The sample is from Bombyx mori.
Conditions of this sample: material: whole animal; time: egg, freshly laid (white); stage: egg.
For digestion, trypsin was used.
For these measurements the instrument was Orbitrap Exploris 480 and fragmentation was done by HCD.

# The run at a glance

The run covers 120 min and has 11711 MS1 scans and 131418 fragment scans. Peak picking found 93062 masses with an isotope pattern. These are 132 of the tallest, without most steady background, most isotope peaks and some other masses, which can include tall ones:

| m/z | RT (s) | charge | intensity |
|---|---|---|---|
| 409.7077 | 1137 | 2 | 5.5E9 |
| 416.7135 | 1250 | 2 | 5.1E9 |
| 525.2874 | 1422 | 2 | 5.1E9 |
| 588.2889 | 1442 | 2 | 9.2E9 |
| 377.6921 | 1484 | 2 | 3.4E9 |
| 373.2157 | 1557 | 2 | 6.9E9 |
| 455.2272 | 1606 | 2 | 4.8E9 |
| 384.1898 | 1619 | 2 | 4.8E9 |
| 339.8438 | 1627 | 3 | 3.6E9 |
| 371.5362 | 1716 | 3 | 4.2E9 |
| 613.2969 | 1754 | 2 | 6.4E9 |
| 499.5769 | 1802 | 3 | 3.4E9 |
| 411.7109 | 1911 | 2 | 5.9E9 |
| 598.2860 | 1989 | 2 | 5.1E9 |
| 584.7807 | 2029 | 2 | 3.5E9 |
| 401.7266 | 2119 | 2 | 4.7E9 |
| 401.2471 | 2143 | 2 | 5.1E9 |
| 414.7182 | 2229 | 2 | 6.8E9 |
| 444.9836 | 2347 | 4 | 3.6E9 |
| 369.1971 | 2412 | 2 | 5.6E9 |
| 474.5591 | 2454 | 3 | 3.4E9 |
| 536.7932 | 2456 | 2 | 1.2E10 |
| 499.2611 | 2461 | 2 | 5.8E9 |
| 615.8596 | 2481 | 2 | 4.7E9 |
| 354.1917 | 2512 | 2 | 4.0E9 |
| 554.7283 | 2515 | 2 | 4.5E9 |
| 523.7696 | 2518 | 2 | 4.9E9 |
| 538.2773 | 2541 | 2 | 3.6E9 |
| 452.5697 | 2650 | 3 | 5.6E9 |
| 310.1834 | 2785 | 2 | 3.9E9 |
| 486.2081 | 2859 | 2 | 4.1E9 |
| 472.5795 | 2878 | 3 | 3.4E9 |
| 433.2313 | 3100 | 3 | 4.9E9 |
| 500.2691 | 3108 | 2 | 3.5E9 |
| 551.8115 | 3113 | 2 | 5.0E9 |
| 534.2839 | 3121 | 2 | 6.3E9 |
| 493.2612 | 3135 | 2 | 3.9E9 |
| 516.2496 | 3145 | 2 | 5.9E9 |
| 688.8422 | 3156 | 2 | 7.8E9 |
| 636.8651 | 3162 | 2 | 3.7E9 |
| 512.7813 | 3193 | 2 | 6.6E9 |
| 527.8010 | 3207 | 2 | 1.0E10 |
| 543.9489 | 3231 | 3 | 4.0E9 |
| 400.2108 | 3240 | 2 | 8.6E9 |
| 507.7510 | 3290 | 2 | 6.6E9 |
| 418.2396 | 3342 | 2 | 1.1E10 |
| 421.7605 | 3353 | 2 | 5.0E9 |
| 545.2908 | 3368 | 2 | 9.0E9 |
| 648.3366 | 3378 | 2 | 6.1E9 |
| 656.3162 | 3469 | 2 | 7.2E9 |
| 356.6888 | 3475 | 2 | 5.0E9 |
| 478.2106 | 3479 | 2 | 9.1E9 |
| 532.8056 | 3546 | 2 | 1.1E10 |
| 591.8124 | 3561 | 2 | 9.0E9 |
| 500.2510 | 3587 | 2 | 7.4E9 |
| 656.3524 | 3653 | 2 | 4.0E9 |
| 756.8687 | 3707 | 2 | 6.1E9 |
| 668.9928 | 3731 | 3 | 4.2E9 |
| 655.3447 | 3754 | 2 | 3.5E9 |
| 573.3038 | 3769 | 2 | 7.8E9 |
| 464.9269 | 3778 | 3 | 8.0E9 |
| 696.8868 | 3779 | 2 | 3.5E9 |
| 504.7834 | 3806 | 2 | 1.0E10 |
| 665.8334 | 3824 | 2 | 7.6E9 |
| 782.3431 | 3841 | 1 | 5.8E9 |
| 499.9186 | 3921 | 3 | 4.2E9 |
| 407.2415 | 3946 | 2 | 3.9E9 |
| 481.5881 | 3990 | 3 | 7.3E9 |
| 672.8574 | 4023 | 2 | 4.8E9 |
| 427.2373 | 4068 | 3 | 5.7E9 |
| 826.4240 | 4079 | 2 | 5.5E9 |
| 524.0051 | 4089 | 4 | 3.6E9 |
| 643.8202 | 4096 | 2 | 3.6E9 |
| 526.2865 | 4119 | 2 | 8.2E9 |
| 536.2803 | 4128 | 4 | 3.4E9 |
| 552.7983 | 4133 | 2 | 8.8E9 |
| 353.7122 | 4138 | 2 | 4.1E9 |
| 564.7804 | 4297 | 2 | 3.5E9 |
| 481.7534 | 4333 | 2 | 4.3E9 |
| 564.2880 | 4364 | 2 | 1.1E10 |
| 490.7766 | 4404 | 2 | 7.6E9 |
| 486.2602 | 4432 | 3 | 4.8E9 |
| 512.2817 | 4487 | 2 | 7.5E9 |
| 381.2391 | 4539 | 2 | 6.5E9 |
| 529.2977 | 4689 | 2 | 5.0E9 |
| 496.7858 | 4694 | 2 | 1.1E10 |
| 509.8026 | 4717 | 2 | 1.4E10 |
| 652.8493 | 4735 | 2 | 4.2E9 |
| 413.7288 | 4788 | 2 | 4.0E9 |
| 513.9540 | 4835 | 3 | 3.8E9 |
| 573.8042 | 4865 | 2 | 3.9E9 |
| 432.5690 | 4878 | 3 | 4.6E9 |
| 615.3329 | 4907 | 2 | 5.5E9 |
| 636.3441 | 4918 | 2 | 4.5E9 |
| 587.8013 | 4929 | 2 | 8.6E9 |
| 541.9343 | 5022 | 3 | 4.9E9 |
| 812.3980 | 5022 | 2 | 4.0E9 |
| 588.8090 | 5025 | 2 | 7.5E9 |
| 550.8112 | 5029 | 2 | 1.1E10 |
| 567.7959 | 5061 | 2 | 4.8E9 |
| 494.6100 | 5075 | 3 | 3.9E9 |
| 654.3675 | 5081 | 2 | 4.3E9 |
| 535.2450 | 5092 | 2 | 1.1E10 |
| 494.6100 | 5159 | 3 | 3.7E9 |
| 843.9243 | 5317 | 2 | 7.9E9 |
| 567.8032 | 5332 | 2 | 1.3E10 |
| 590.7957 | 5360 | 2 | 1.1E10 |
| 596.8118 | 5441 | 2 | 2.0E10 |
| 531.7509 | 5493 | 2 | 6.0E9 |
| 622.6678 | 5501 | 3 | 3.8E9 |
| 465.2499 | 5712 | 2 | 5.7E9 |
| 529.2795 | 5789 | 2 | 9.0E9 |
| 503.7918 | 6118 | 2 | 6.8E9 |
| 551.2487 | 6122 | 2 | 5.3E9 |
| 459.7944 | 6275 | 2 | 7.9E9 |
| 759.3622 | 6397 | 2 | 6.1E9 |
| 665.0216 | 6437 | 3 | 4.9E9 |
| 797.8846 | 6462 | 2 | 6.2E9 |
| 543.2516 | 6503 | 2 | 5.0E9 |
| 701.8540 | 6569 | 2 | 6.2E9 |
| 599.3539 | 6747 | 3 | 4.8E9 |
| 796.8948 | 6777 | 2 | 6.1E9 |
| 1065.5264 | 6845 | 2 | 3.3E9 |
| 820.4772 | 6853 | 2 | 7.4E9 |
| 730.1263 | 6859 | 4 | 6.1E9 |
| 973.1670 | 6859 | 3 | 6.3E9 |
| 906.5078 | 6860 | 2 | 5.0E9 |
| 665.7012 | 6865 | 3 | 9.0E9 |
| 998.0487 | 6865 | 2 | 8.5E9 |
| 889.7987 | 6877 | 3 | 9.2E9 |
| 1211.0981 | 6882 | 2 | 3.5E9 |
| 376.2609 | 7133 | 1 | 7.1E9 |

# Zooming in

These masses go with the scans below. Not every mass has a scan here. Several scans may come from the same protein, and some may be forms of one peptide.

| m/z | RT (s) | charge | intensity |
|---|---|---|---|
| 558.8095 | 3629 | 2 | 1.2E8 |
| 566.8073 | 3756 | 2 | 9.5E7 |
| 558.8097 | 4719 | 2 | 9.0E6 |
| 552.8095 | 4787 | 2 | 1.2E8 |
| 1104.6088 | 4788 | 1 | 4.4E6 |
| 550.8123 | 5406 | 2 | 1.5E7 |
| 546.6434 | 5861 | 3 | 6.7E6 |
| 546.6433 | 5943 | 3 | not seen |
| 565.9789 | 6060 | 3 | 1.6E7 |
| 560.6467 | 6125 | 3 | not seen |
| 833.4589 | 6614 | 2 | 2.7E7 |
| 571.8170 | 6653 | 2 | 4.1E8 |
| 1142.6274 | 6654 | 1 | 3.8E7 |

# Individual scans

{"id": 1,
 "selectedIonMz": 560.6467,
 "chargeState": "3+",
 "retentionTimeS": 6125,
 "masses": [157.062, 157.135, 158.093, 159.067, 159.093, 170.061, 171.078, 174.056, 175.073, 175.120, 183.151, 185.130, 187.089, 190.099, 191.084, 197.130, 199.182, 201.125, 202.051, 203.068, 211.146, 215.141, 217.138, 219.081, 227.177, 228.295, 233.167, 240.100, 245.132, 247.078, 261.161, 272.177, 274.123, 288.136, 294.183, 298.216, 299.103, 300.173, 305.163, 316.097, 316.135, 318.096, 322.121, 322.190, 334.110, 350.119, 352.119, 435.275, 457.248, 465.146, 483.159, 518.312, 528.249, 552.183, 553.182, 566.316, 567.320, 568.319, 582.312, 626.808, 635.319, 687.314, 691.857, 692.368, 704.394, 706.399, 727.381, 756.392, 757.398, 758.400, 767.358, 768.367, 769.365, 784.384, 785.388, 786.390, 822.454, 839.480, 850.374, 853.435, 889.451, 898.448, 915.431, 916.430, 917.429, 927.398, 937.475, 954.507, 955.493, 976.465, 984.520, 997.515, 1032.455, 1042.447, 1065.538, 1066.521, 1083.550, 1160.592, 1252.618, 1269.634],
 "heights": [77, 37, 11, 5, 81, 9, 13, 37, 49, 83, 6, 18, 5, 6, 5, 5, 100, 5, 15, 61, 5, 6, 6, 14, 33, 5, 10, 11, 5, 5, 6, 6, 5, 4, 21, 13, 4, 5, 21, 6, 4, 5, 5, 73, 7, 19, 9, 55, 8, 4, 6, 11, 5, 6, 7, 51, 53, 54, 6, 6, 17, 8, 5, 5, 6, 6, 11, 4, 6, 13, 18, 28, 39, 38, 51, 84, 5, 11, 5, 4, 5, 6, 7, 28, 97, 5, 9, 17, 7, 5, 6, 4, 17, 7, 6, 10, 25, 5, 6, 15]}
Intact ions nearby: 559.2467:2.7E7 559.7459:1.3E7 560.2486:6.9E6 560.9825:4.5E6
Fragment matches:
- W immonium, 159.093
- a2, 199.182
- b2, 227.177
- y2, 294.183
- b3, 298.216
- y3, 457.248
- y9-NH3^2, 626.808
- y9^2, 635.319
- y10^2, 691.857
- y11^2, 727.381
- b12-H2O^2, 758.400
- b7-H2O, 822.454
- b8-NH3, 937.475
- b8, 954.507
- y8-H2O, 1065.538
- y8-NH3, 1066.521
- y8, 1083.550
- y9-NH3, 1252.618
- y9, 1269.634
Sequence: LIALWENNK[Acetyl]VYFK
ID confidence: 40%
Source protein: Low molecular mass lipoprotein 3 (LP3, Q00802) (or a close relative), if the peptide is right

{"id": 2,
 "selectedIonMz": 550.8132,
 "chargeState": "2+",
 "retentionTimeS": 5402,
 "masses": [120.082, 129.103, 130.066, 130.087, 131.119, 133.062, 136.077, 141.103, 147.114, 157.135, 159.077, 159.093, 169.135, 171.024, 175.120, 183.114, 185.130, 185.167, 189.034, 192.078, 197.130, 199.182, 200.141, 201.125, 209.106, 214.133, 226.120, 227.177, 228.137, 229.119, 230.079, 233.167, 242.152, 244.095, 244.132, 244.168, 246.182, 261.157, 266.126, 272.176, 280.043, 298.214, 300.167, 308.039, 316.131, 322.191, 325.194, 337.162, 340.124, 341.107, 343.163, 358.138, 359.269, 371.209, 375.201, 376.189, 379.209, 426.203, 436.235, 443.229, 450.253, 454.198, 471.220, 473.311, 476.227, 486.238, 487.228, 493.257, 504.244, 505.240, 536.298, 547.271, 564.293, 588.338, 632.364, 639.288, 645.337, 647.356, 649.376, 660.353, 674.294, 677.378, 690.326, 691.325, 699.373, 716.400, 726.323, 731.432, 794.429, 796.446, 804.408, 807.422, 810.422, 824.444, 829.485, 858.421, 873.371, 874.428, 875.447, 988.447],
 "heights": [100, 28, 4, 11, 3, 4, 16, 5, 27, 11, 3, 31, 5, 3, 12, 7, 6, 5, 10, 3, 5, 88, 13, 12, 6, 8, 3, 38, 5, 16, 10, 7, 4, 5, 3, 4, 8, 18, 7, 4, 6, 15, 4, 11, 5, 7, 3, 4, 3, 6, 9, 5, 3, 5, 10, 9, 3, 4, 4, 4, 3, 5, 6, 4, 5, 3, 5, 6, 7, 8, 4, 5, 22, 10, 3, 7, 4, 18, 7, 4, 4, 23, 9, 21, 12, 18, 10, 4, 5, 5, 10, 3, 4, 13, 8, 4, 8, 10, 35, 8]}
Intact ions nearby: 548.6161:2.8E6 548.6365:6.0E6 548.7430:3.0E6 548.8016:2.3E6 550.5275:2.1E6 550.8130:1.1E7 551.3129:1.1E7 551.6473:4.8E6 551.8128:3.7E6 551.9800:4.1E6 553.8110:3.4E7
Fragment matches:
- y1-H2O, 129.103
- y1-NH3, 130.087
- y1, 147.114
- W immonium, 159.093
- a2, 199.182
- b2, 227.177
- y2-NH3, 244.132
- y2, 261.157
- b3, 298.214
- int ENN, 358.138
- int ALW, 371.209
- y3, 375.201
- y4-H2O, 486.238
- y4, 504.244
- y5, 690.326
Sequence: LIALWENNK
ID confidence: 99%
Source protein: Low molecular mass lipoprotein 3 (LP3, Q00802) (or a close relative)
Likely interfering peptide: NIAHGALFLQDNLVK, 3+, precursor 551.65. Ions: b2 228.137, y2 246.182, y3 359.269, b4 436.235, y4 473.311, b5 493.257, b6 564.293, y5 588.338, b7 677.378, y6 716.400, b8 824.444, y7 829.485

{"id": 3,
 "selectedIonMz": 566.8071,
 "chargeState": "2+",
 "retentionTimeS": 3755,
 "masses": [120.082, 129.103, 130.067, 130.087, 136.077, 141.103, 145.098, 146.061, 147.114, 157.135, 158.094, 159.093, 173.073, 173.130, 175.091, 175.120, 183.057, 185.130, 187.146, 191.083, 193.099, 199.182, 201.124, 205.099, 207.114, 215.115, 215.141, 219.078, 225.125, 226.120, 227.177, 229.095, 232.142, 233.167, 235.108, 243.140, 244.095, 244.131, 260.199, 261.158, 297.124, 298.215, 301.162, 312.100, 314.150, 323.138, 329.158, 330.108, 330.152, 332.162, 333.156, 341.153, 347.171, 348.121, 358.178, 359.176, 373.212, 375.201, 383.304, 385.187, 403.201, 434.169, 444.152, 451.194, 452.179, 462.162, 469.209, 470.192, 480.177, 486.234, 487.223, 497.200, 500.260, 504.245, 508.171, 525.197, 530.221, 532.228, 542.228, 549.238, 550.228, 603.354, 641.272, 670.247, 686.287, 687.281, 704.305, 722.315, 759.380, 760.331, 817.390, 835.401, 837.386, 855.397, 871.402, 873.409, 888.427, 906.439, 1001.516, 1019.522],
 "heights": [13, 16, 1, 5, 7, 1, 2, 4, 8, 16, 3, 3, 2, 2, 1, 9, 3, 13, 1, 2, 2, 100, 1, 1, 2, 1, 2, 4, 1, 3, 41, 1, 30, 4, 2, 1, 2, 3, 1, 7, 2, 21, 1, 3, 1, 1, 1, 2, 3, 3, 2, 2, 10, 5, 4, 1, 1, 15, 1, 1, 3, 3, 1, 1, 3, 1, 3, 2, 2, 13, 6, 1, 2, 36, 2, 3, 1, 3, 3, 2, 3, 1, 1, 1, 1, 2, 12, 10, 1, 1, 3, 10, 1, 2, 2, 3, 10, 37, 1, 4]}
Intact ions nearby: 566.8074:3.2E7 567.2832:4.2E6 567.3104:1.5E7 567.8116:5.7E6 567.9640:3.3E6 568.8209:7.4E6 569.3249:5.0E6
Compared with scan 2, this peptide measures about 31.99 Da heavier. Shared peaks include scan 2's b2, b3, y1, y2, y3 and y4. Moved by the same mass: that scan's y5 to 722.315.
Fragment matches:
- y1-H2O, 129.103
- y1-NH3, 130.087
- y1, 147.114
- int IA-CO, 157.135
- W immonium, 159.093
- int IA, 185.130
- a2, 199.182
- b2, 227.177
- int NN, 229.095
- int EN, 244.095
- y2-NH3, 244.131
- y2, 261.158
- b3, 298.215
- int LW[Dioxidation], 332.162
- int W[Dioxidation]E, 348.121
- y3-NH3, 358.178
- y3, 375.201
- int ALW[Dioxidation], 403.201
- int W[Dioxidation]EN-H2O, 444.152
- int W[Dioxidation]EN, 462.162
- y4-H2O, 486.234
- y4-NH3, 487.223
- y4, 504.245
- y5-H2O, 704.305
- y5, 722.315
- y6-H2O, 817.390
- y6, 835.401
- y7-H2O, 888.427
- y7, 906.439
- y8-H2O, 1001.516
- y8, 1019.522
Sequence: LIALW[Dioxidation]ENNK
ID confidence: 90%
Source protein: Low molecular mass lipoprotein 3 (LP3, Q00802) (or a close relative)

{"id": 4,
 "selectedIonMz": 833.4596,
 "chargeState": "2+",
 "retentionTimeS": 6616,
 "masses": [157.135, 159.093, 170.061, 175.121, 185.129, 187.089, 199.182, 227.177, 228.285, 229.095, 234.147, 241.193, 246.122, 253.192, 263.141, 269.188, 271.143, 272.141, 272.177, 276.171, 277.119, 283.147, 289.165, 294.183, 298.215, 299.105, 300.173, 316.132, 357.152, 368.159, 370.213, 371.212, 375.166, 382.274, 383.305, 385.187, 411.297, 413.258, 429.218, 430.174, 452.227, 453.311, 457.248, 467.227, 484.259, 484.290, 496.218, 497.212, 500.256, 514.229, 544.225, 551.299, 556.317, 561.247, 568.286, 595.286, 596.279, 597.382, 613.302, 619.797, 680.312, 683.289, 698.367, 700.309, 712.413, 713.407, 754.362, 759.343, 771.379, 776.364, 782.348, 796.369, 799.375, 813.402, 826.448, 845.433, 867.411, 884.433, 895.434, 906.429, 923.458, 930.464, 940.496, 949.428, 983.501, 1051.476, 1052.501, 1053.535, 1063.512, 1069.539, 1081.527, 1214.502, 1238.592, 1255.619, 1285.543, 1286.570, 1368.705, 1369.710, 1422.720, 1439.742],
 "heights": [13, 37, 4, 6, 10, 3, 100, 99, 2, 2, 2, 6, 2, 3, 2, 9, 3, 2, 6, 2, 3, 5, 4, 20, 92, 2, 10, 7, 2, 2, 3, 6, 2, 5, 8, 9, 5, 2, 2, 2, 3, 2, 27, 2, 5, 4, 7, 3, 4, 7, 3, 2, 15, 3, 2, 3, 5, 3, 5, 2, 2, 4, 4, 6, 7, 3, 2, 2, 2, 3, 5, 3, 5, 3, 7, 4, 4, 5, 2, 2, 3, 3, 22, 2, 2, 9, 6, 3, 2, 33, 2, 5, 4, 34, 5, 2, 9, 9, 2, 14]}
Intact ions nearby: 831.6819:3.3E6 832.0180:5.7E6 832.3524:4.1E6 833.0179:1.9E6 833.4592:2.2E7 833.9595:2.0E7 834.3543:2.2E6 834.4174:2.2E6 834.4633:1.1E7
Relative to scan 2, the neutral mass is about 565.29 Da heavier. Recurring here: scan 2's b2 and b3. Moved by the same mass: that scan's y1 to 712.413 (y5 here), y2 to 826.448 (y6 here), y3 to 940.496 (y7 here), y4 to 1069.539 (y8 here), y5 to 1255.619 (y9 here).
Fragment matches:
- int IA-CO, 157.135
- W immonium, 159.093
- int IA, 185.129
- a2, 199.182
- b2, 227.177
- int NN, 229.095
- int VY, 263.141
- int NK[Formyl], 271.143
- int LW-CO, 272.177
- y2-H2O, 276.171
- y2, 294.183
- b3, 298.215
- int LW, 300.173
- int WE, 316.132
- int NK[Formyl]V, 370.213
- int ALW, 371.212
- a4, 383.305
- int NNK[Formyl], 385.187
- b4, 411.297
- int LWE, 429.218
- int WEN, 430.174
- y3, 457.248
- int ALWE, 500.256
- int ENNK[Formyl], 514.229
- y4, 556.317
- b5, 597.382
- y9-NH3^2, 619.797
- y5, 712.413
- y6, 826.448
- y7, 940.496
- y8, 1069.539
- y9-NH3, 1238.592
- y9, 1255.619
- y10, 1368.705
- y10 iso1, 1369.710
- y11-NH3, 1422.720
- y11, 1439.742
Sequence: LIALWENNK[Formyl]VYFK
ID confidence: 90%
Source protein: Low molecular mass lipoprotein 3 (LP3, Q00802) (or a close relative)

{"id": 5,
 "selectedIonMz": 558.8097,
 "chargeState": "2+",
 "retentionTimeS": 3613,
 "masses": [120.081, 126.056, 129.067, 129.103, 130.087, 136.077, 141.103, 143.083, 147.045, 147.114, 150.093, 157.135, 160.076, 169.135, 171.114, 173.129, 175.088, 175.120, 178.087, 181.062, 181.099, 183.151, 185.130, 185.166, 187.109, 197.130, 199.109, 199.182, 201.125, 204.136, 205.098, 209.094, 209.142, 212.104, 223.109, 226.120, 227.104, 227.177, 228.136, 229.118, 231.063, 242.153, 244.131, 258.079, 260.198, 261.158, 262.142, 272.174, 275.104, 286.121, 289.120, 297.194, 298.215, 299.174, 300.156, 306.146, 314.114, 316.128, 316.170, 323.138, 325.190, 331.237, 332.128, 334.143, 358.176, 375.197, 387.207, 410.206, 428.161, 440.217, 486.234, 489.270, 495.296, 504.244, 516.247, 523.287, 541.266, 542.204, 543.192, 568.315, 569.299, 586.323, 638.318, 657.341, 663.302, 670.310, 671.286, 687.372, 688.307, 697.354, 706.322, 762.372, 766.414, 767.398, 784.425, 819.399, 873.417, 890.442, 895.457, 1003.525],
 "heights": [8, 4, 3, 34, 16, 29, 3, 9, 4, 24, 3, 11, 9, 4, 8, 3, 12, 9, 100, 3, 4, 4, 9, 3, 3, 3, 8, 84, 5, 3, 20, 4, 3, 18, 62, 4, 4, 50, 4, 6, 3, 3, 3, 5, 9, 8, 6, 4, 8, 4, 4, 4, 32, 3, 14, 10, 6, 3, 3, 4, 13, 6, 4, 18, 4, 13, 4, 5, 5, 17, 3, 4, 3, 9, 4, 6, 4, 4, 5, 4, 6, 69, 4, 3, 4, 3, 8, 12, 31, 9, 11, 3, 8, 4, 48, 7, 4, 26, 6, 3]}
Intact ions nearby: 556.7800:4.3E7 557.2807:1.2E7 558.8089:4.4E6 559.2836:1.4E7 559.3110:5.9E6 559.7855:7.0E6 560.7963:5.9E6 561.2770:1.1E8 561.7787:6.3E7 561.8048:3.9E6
Against scan 2, the neutral mass is about 15.99 Da heavier. Shared peaks include that scan's b2, b3, y1, y2, y3 and y4. Shifted by that mass: scan 2's y5 to 706.322.
Fragment matches:
- y1-H2O, 129.103
- y1-NH3, 130.087
- y1, 147.114
- a2, 199.182
- b2, 227.177
- y2-NH3, 244.131
- y2, 261.158
- b3, 298.215
- y3-NH3, 358.176
- y3, 375.197
- int ALW[Oxidation], 387.207
- y6^2, 410.206
- y4-H2O, 486.234
- y4, 504.244
- int ALW[Oxidation]E, 516.247
- y5-H2O, 688.307
- y5, 706.322
- y6, 819.399
- y7-NH3, 873.417
- y7, 890.442
- y8, 1003.525
Sequence: LIALW[Oxidation]ENNK
ID confidence: 90%
Source protein: Low molecular mass lipoprotein 3 (LP3, Q00802) (or a close relative)

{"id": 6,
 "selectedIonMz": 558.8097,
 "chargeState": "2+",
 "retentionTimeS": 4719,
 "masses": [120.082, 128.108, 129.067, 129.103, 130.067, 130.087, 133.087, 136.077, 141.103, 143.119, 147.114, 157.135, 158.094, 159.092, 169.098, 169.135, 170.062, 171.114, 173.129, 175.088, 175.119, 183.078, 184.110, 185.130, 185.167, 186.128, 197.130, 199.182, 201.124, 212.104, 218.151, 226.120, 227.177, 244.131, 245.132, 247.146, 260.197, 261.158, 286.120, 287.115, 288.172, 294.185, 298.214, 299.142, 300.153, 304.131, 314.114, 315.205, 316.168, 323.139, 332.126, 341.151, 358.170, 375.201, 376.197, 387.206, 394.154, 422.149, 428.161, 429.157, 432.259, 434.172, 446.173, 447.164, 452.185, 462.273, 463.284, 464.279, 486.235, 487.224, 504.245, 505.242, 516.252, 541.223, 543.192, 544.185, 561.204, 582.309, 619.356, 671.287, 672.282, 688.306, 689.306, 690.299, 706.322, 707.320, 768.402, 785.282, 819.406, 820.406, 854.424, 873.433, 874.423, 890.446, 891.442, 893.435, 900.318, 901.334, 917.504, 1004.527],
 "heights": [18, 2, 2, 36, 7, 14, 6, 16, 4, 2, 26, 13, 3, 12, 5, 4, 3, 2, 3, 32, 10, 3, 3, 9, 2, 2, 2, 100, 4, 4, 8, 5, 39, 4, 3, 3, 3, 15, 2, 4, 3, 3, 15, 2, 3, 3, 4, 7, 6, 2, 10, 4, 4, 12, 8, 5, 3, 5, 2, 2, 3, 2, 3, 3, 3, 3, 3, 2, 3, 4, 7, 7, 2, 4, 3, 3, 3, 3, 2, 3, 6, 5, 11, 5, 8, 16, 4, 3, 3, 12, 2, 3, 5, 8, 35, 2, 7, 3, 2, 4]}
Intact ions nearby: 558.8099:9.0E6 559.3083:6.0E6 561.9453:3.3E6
Same precursor as scan 5, but 18 min later. Shared peaks include that scan's b3, y1, y2, y3, y4, y5, y6 and y7.
Fragment matches:
- y1-H2O, 129.103
- y1-NH3, 130.087
- y1, 147.114
- W immonium, 159.092
- a2, 199.182
- b2, 227.177
- y2-NH3, 244.131
- y2, 261.158
- b3, 298.214
- y3, 375.201
- int ALW[Oxidation], 387.206
- int W[Oxidation]EN-H2O, 428.161
- int W[Oxidation]EN, 446.173
- y4-H2O, 486.235
- y4, 504.245
- int ALW[Oxidation]E, 516.252
- y5-H2O, 688.306
- y5, 706.322
- y6, 819.406
- y7, 890.446
Sequence: LIALW[Oxidation]ENNK
ID confidence: 90%
Source protein: Low molecular mass lipoprotein 3 (LP3, Q00802) (or a close relative)

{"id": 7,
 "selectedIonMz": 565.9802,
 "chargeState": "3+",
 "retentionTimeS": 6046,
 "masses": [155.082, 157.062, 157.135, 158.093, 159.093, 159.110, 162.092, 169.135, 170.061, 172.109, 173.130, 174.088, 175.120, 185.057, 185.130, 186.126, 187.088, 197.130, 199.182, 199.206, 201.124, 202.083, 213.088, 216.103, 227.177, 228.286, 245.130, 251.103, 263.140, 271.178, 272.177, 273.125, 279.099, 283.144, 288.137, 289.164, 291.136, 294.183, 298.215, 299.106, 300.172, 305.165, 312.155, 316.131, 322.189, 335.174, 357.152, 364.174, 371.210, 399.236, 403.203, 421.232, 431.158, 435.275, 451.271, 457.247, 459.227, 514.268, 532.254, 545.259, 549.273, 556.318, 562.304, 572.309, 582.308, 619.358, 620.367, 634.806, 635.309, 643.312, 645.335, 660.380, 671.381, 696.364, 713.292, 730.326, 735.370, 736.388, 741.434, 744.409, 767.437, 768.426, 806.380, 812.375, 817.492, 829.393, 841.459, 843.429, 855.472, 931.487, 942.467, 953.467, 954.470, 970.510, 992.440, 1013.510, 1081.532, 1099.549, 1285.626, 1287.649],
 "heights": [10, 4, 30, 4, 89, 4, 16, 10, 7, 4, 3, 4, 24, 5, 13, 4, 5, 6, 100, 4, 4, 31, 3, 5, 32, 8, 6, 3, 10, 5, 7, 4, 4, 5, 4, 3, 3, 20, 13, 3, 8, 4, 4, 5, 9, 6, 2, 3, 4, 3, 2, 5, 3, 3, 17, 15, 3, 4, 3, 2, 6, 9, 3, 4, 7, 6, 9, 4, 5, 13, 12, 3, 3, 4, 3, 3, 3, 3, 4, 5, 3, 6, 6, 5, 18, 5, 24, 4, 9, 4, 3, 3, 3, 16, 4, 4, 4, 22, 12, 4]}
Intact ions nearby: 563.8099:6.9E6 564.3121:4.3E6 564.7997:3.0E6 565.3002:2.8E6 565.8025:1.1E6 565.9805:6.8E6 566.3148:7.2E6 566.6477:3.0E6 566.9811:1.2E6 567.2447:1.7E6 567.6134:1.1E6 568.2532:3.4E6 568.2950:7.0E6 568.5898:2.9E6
Relative to scan 4, the neutral mass is about 30.01 Da heavier. Shared peaks include scan 4's b2, b3, y2, y3 and y4. Shifted by that mass: scan 4's y7 to 970.510, y8 to 1099.549, y9 to 1285.626.
Fragment matches:
- int IA-CO, 157.135
- W immonium, 159.093
- int IA, 185.130
- a2, 199.182
- b2, 227.177
- int VY, 263.140
- int LW-CO, 272.177
- int WE-CO, 288.137
- y2, 294.183
- b3, 298.215
- int LW, 300.172
- int WE, 316.131
- int ALW, 371.210
- y3, 457.247
- int NNK[Carboxymethyl]V, 514.268
- y4, 556.318
- y9-NH3^2, 634.806
- y9-NH3^2 iso1, 635.309
- y7, 970.510
- y8-H2O, 1081.532
- y8, 1099.549
- y9, 1285.626
Sequence: LIALWENNK[Carboxymethyl]VYFK
ID confidence: 70%
Source protein: Low molecular mass lipoprotein 3 (LP3, Q00802) (or a close relative), if the peptide is right

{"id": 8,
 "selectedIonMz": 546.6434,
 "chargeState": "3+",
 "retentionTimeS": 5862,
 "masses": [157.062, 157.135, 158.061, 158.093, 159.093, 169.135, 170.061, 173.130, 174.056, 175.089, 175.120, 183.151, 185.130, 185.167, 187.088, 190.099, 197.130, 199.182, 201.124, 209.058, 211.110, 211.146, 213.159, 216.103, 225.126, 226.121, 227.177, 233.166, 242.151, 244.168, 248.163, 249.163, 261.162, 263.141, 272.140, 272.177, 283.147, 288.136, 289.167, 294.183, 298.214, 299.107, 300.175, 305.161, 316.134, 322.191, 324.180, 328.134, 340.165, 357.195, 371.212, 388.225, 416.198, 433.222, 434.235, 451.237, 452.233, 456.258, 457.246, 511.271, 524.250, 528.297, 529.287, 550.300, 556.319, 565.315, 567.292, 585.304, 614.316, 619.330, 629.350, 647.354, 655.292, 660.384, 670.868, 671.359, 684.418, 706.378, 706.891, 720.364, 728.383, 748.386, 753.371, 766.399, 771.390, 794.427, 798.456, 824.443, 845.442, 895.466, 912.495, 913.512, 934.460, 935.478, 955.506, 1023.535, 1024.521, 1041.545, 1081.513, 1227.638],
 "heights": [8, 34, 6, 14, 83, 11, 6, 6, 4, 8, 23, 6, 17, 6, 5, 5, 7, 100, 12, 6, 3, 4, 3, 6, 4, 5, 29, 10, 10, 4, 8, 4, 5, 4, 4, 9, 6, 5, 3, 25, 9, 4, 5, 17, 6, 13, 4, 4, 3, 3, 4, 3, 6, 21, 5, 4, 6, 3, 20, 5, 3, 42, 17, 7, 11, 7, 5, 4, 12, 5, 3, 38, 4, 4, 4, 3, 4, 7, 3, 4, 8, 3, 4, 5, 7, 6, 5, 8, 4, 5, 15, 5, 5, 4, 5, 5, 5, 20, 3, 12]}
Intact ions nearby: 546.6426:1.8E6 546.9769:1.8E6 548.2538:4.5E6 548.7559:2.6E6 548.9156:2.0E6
Compared with scan 4, this peptide measures about 28.00 Da lighter. Recurring here: scan 4's b2, b3, y2, y3 and y4. Moved by the same mass: scan 4's y5 to 684.418, y6 to 798.456, y7 to 912.495, y8 to 1041.545, y9 to 1227.638.
Fragment matches:
- W immonium, 159.093
- a2, 199.182
- b2, 227.177
- y2, 294.183
- b3, 298.214
- int ALW, 371.212
- int NNKV, 456.258
- y3, 457.246
- y4, 556.319
- y9^2, 614.316
- y5, 684.418
- y11^2, 706.378
- y6, 798.456
- y7-NH3, 895.466
- y7, 912.495
- y8-H2O, 1023.535
- y8-NH3, 1024.521
- y8, 1041.545
- y9, 1227.638
Sequence: LIALWENNKVYFK
ID confidence: 99%
Source protein: Low molecular mass lipoprotein 3 (LP3, Q00802) (or a close relative)

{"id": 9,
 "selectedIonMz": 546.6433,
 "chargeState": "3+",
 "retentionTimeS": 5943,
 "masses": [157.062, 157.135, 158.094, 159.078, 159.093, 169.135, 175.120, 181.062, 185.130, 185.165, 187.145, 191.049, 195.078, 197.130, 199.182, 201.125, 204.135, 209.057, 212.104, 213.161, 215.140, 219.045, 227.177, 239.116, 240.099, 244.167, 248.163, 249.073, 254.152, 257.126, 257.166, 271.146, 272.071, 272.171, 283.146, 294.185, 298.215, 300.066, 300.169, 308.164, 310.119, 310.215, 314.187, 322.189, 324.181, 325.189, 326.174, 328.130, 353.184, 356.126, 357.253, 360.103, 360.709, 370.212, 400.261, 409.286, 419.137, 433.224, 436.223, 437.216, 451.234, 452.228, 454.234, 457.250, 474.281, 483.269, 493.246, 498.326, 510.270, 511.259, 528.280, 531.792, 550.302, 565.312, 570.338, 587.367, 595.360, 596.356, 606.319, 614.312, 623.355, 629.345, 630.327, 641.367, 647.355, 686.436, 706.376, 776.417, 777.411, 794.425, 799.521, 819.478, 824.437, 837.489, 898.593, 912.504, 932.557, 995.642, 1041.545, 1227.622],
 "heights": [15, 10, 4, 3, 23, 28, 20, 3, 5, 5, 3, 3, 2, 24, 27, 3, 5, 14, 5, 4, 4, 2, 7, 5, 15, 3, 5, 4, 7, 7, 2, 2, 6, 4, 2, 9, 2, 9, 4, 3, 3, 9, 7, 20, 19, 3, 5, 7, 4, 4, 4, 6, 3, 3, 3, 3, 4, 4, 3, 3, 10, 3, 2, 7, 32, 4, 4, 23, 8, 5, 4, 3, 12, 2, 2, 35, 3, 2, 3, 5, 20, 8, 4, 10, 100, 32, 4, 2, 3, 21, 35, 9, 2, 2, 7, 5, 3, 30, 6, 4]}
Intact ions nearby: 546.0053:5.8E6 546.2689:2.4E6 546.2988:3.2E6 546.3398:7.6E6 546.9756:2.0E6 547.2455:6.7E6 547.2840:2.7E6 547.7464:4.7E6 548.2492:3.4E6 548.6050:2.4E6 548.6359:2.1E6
The same precursor as scan 8. Shared peaks include scan 8's b3, y2, y3, y7, y8, y9, y9^2 and y11^2.
Fragment matches:
- W immonium, 159.093
- a2, 199.182
- b2, 227.177
- y2, 294.185
- b3, 298.215
- y3, 457.250
- y9^2, 614.312
- y11^2, 706.376
- y7, 912.504
- y8, 1041.545
- y9, 1227.622
Sequence: LIALWENNKVYFK
ID confidence: 90%
Source protein: Low molecular mass lipoprotein 3 (LP3, Q00802) (or a close relative)
Likely interfering peptide: QQLTGIPVLVLGNKR, 3+, precursor 546.00. Ions: y1 175.120, b2 257.126, b3 370.212, y4 474.281, b5 528.280, y5 587.367, b6 641.367, y6 686.436, y7 799.521, b8 837.489, y8 898.593, y9 995.642

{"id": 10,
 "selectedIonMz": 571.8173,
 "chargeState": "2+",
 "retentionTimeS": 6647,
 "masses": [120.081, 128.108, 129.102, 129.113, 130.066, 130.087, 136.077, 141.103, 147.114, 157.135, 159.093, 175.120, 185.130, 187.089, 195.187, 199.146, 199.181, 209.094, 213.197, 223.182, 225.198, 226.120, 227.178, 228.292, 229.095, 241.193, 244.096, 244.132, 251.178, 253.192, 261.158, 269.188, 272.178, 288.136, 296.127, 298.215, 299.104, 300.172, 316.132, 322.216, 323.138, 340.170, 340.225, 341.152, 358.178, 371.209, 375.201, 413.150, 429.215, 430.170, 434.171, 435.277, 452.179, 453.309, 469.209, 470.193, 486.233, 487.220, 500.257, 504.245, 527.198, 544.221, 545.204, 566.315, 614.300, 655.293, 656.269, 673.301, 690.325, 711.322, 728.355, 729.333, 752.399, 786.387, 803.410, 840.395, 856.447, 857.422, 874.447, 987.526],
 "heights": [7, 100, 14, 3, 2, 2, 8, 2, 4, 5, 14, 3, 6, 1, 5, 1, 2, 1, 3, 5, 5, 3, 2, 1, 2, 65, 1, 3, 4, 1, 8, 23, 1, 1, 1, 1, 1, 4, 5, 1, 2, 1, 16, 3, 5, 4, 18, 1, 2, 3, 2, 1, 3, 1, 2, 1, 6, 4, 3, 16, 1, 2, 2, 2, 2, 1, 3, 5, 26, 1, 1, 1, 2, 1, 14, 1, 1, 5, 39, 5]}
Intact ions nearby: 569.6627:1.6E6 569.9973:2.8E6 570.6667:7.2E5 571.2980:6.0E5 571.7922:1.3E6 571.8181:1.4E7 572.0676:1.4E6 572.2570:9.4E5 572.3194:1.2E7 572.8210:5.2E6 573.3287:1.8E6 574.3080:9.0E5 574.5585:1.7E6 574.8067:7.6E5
Compared with scan 2, this peptide measures about 42.01 Da heavier. Shared peaks include scan 2's y1, y2, y3, y4 and y5. Moved by the same mass: that scan's b2 to 269.188, b3 to 340.225.
Fragment matches:
- a1, 128.108
- y1-H2O, 129.102
- y1-NH3, 130.087
- y1, 147.114
- int IA-CO, 157.135
- W immonium, 159.093
- int IA, 185.130
- int NN, 229.095
- a2, 241.193
- int EN, 244.096
- y2-NH3, 244.132
- b2-H2O, 251.178
- y2, 261.158
- b2, 269.188
- int LW-CO, 272.178
- int WE-CO, 288.136
- int IAL, 298.215
- int LW, 300.172
- int WE, 316.132
- b3-H2O, 322.216
- b3, 340.225
- y3-NH3, 358.178
- int ALW, 371.209
- y3, 375.201
- y7-NH3^2, 429.215
- b4, 453.309
- y4-H2O, 486.233
- y4-NH3, 487.220
- int ALWE, 500.257
- y4, 504.245
- int WENN, 544.221
- y5-NH3, 673.301
- y5, 690.325
- y6-NH3, 786.387
- y6, 803.410
- y7-NH3, 857.422
- y7, 874.447
- y8, 987.526
Sequence: [Acetyl]-LIALWENNK
ID confidence: 85%
Source protein: Low molecular mass lipoprotein 3 (LP3, Q00802) (or a close relative)

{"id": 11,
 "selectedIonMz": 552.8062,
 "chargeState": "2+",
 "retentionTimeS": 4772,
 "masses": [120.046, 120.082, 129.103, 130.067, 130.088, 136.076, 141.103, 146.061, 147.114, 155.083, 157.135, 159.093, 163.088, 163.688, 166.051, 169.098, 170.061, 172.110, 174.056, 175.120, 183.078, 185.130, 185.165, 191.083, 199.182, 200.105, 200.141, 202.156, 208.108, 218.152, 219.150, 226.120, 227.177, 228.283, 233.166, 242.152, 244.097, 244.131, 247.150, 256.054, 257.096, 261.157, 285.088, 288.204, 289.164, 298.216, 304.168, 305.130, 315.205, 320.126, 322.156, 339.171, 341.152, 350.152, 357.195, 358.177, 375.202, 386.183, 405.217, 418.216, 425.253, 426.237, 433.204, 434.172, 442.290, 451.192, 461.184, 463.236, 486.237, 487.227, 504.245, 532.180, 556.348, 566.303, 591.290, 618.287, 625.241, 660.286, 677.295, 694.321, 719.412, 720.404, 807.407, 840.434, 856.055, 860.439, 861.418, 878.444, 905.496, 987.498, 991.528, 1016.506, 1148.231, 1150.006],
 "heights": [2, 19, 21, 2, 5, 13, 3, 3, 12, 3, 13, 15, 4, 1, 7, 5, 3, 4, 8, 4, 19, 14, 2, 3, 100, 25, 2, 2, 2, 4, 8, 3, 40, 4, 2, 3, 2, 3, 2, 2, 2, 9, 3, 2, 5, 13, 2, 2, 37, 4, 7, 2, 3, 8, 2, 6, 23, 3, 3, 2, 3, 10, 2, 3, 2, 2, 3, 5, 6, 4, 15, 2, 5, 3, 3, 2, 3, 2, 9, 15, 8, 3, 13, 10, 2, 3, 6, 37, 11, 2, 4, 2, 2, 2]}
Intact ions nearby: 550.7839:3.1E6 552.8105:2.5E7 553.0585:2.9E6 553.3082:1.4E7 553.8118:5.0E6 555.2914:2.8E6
Against scan 2, the neutral mass is about 3.99 Da heavier. Shared peaks include scan 2's b2, b3, y1, y2, y3 and y4. Shifted by that mass: scan 2's y5 to 694.321.
Fragment matches:
- y1-H2O, 129.103
- y1-NH3, 130.088
- y1, 147.114
- int IA-CO, 157.135
- W immonium, 159.093
- int IA, 185.130
- a2, 199.182
- b2, 227.177
- int EN, 244.097
- y2-NH3, 244.131
- y2, 261.157
- b3, 298.216
- int LW[Trp->Kynurenin], 304.168
- int W[Trp->Kynurenin]E, 320.126
- y3-NH3, 358.177
- y3, 375.202
- int W[Trp->Kynurenin]EN, 434.172
- y4-H2O, 486.237
- y4, 504.245
- y5-NH3, 677.295
- y5, 694.321
- y6, 807.407
- y7-H2O, 860.439
- y7-NH3, 861.418
- y7, 878.444
- y8, 991.528
Sequence: LIALW[Trp->Kynurenin]ENNK
ID confidence: 90%
Source protein: Low molecular mass lipoprotein 3 (LP3, Q00802) (or a close relative)

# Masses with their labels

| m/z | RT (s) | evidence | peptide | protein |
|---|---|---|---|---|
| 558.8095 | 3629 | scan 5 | LIALW[Oxidation]ENNK | LP3 (or a close relative) |
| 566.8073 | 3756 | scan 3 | LIALW[Dioxidation]ENNK | LP3 (or a close relative) |
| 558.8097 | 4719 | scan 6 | LIALW[Oxidation]ENNK | LP3 (or a close relative) |
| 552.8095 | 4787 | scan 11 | LIALW[Trp->Kynurenin]ENNK | LP3 (or a close relative) |
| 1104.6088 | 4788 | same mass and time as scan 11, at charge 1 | LIALW[Trp->Kynurenin]ENNK | LP3 (or a close relative) |
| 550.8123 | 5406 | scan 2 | LIALWENNK | LP3 (or a close relative) |
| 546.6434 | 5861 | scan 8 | LIALWENNKVYFK | LP3 (or a close relative) |
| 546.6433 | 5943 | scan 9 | LIALWENNKVYFK | LP3 (or a close relative) |
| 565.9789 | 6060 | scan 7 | LIALWENNK[Carboxymethyl]VYFK (uncertain) | LP3 (or a close relative), if the peptide is right |
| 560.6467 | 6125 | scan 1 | LIALWENNK[Acetyl]VYFK (only a guess) | LP3 (or a close relative), if the peptide is right |
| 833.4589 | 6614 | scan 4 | LIALWENNK[Formyl]VYFK | LP3 (or a close relative) |
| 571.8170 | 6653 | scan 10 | [Acetyl]-LIALWENNK | LP3 (or a close relative) |
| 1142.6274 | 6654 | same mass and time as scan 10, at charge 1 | [Acetyl]-LIALWENNK | LP3 (or a close relative) |

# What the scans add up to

- Scans 2, 3, 4, 5, 6, 8, 9, 10 and 11: 2 peptides of Low molecular mass lipoprotein 3 (LP3, Q00802). These scans cover residues 148-160 of its 256 residues. Each could also come from a close relative. Scans 1 and 7 may belong here too.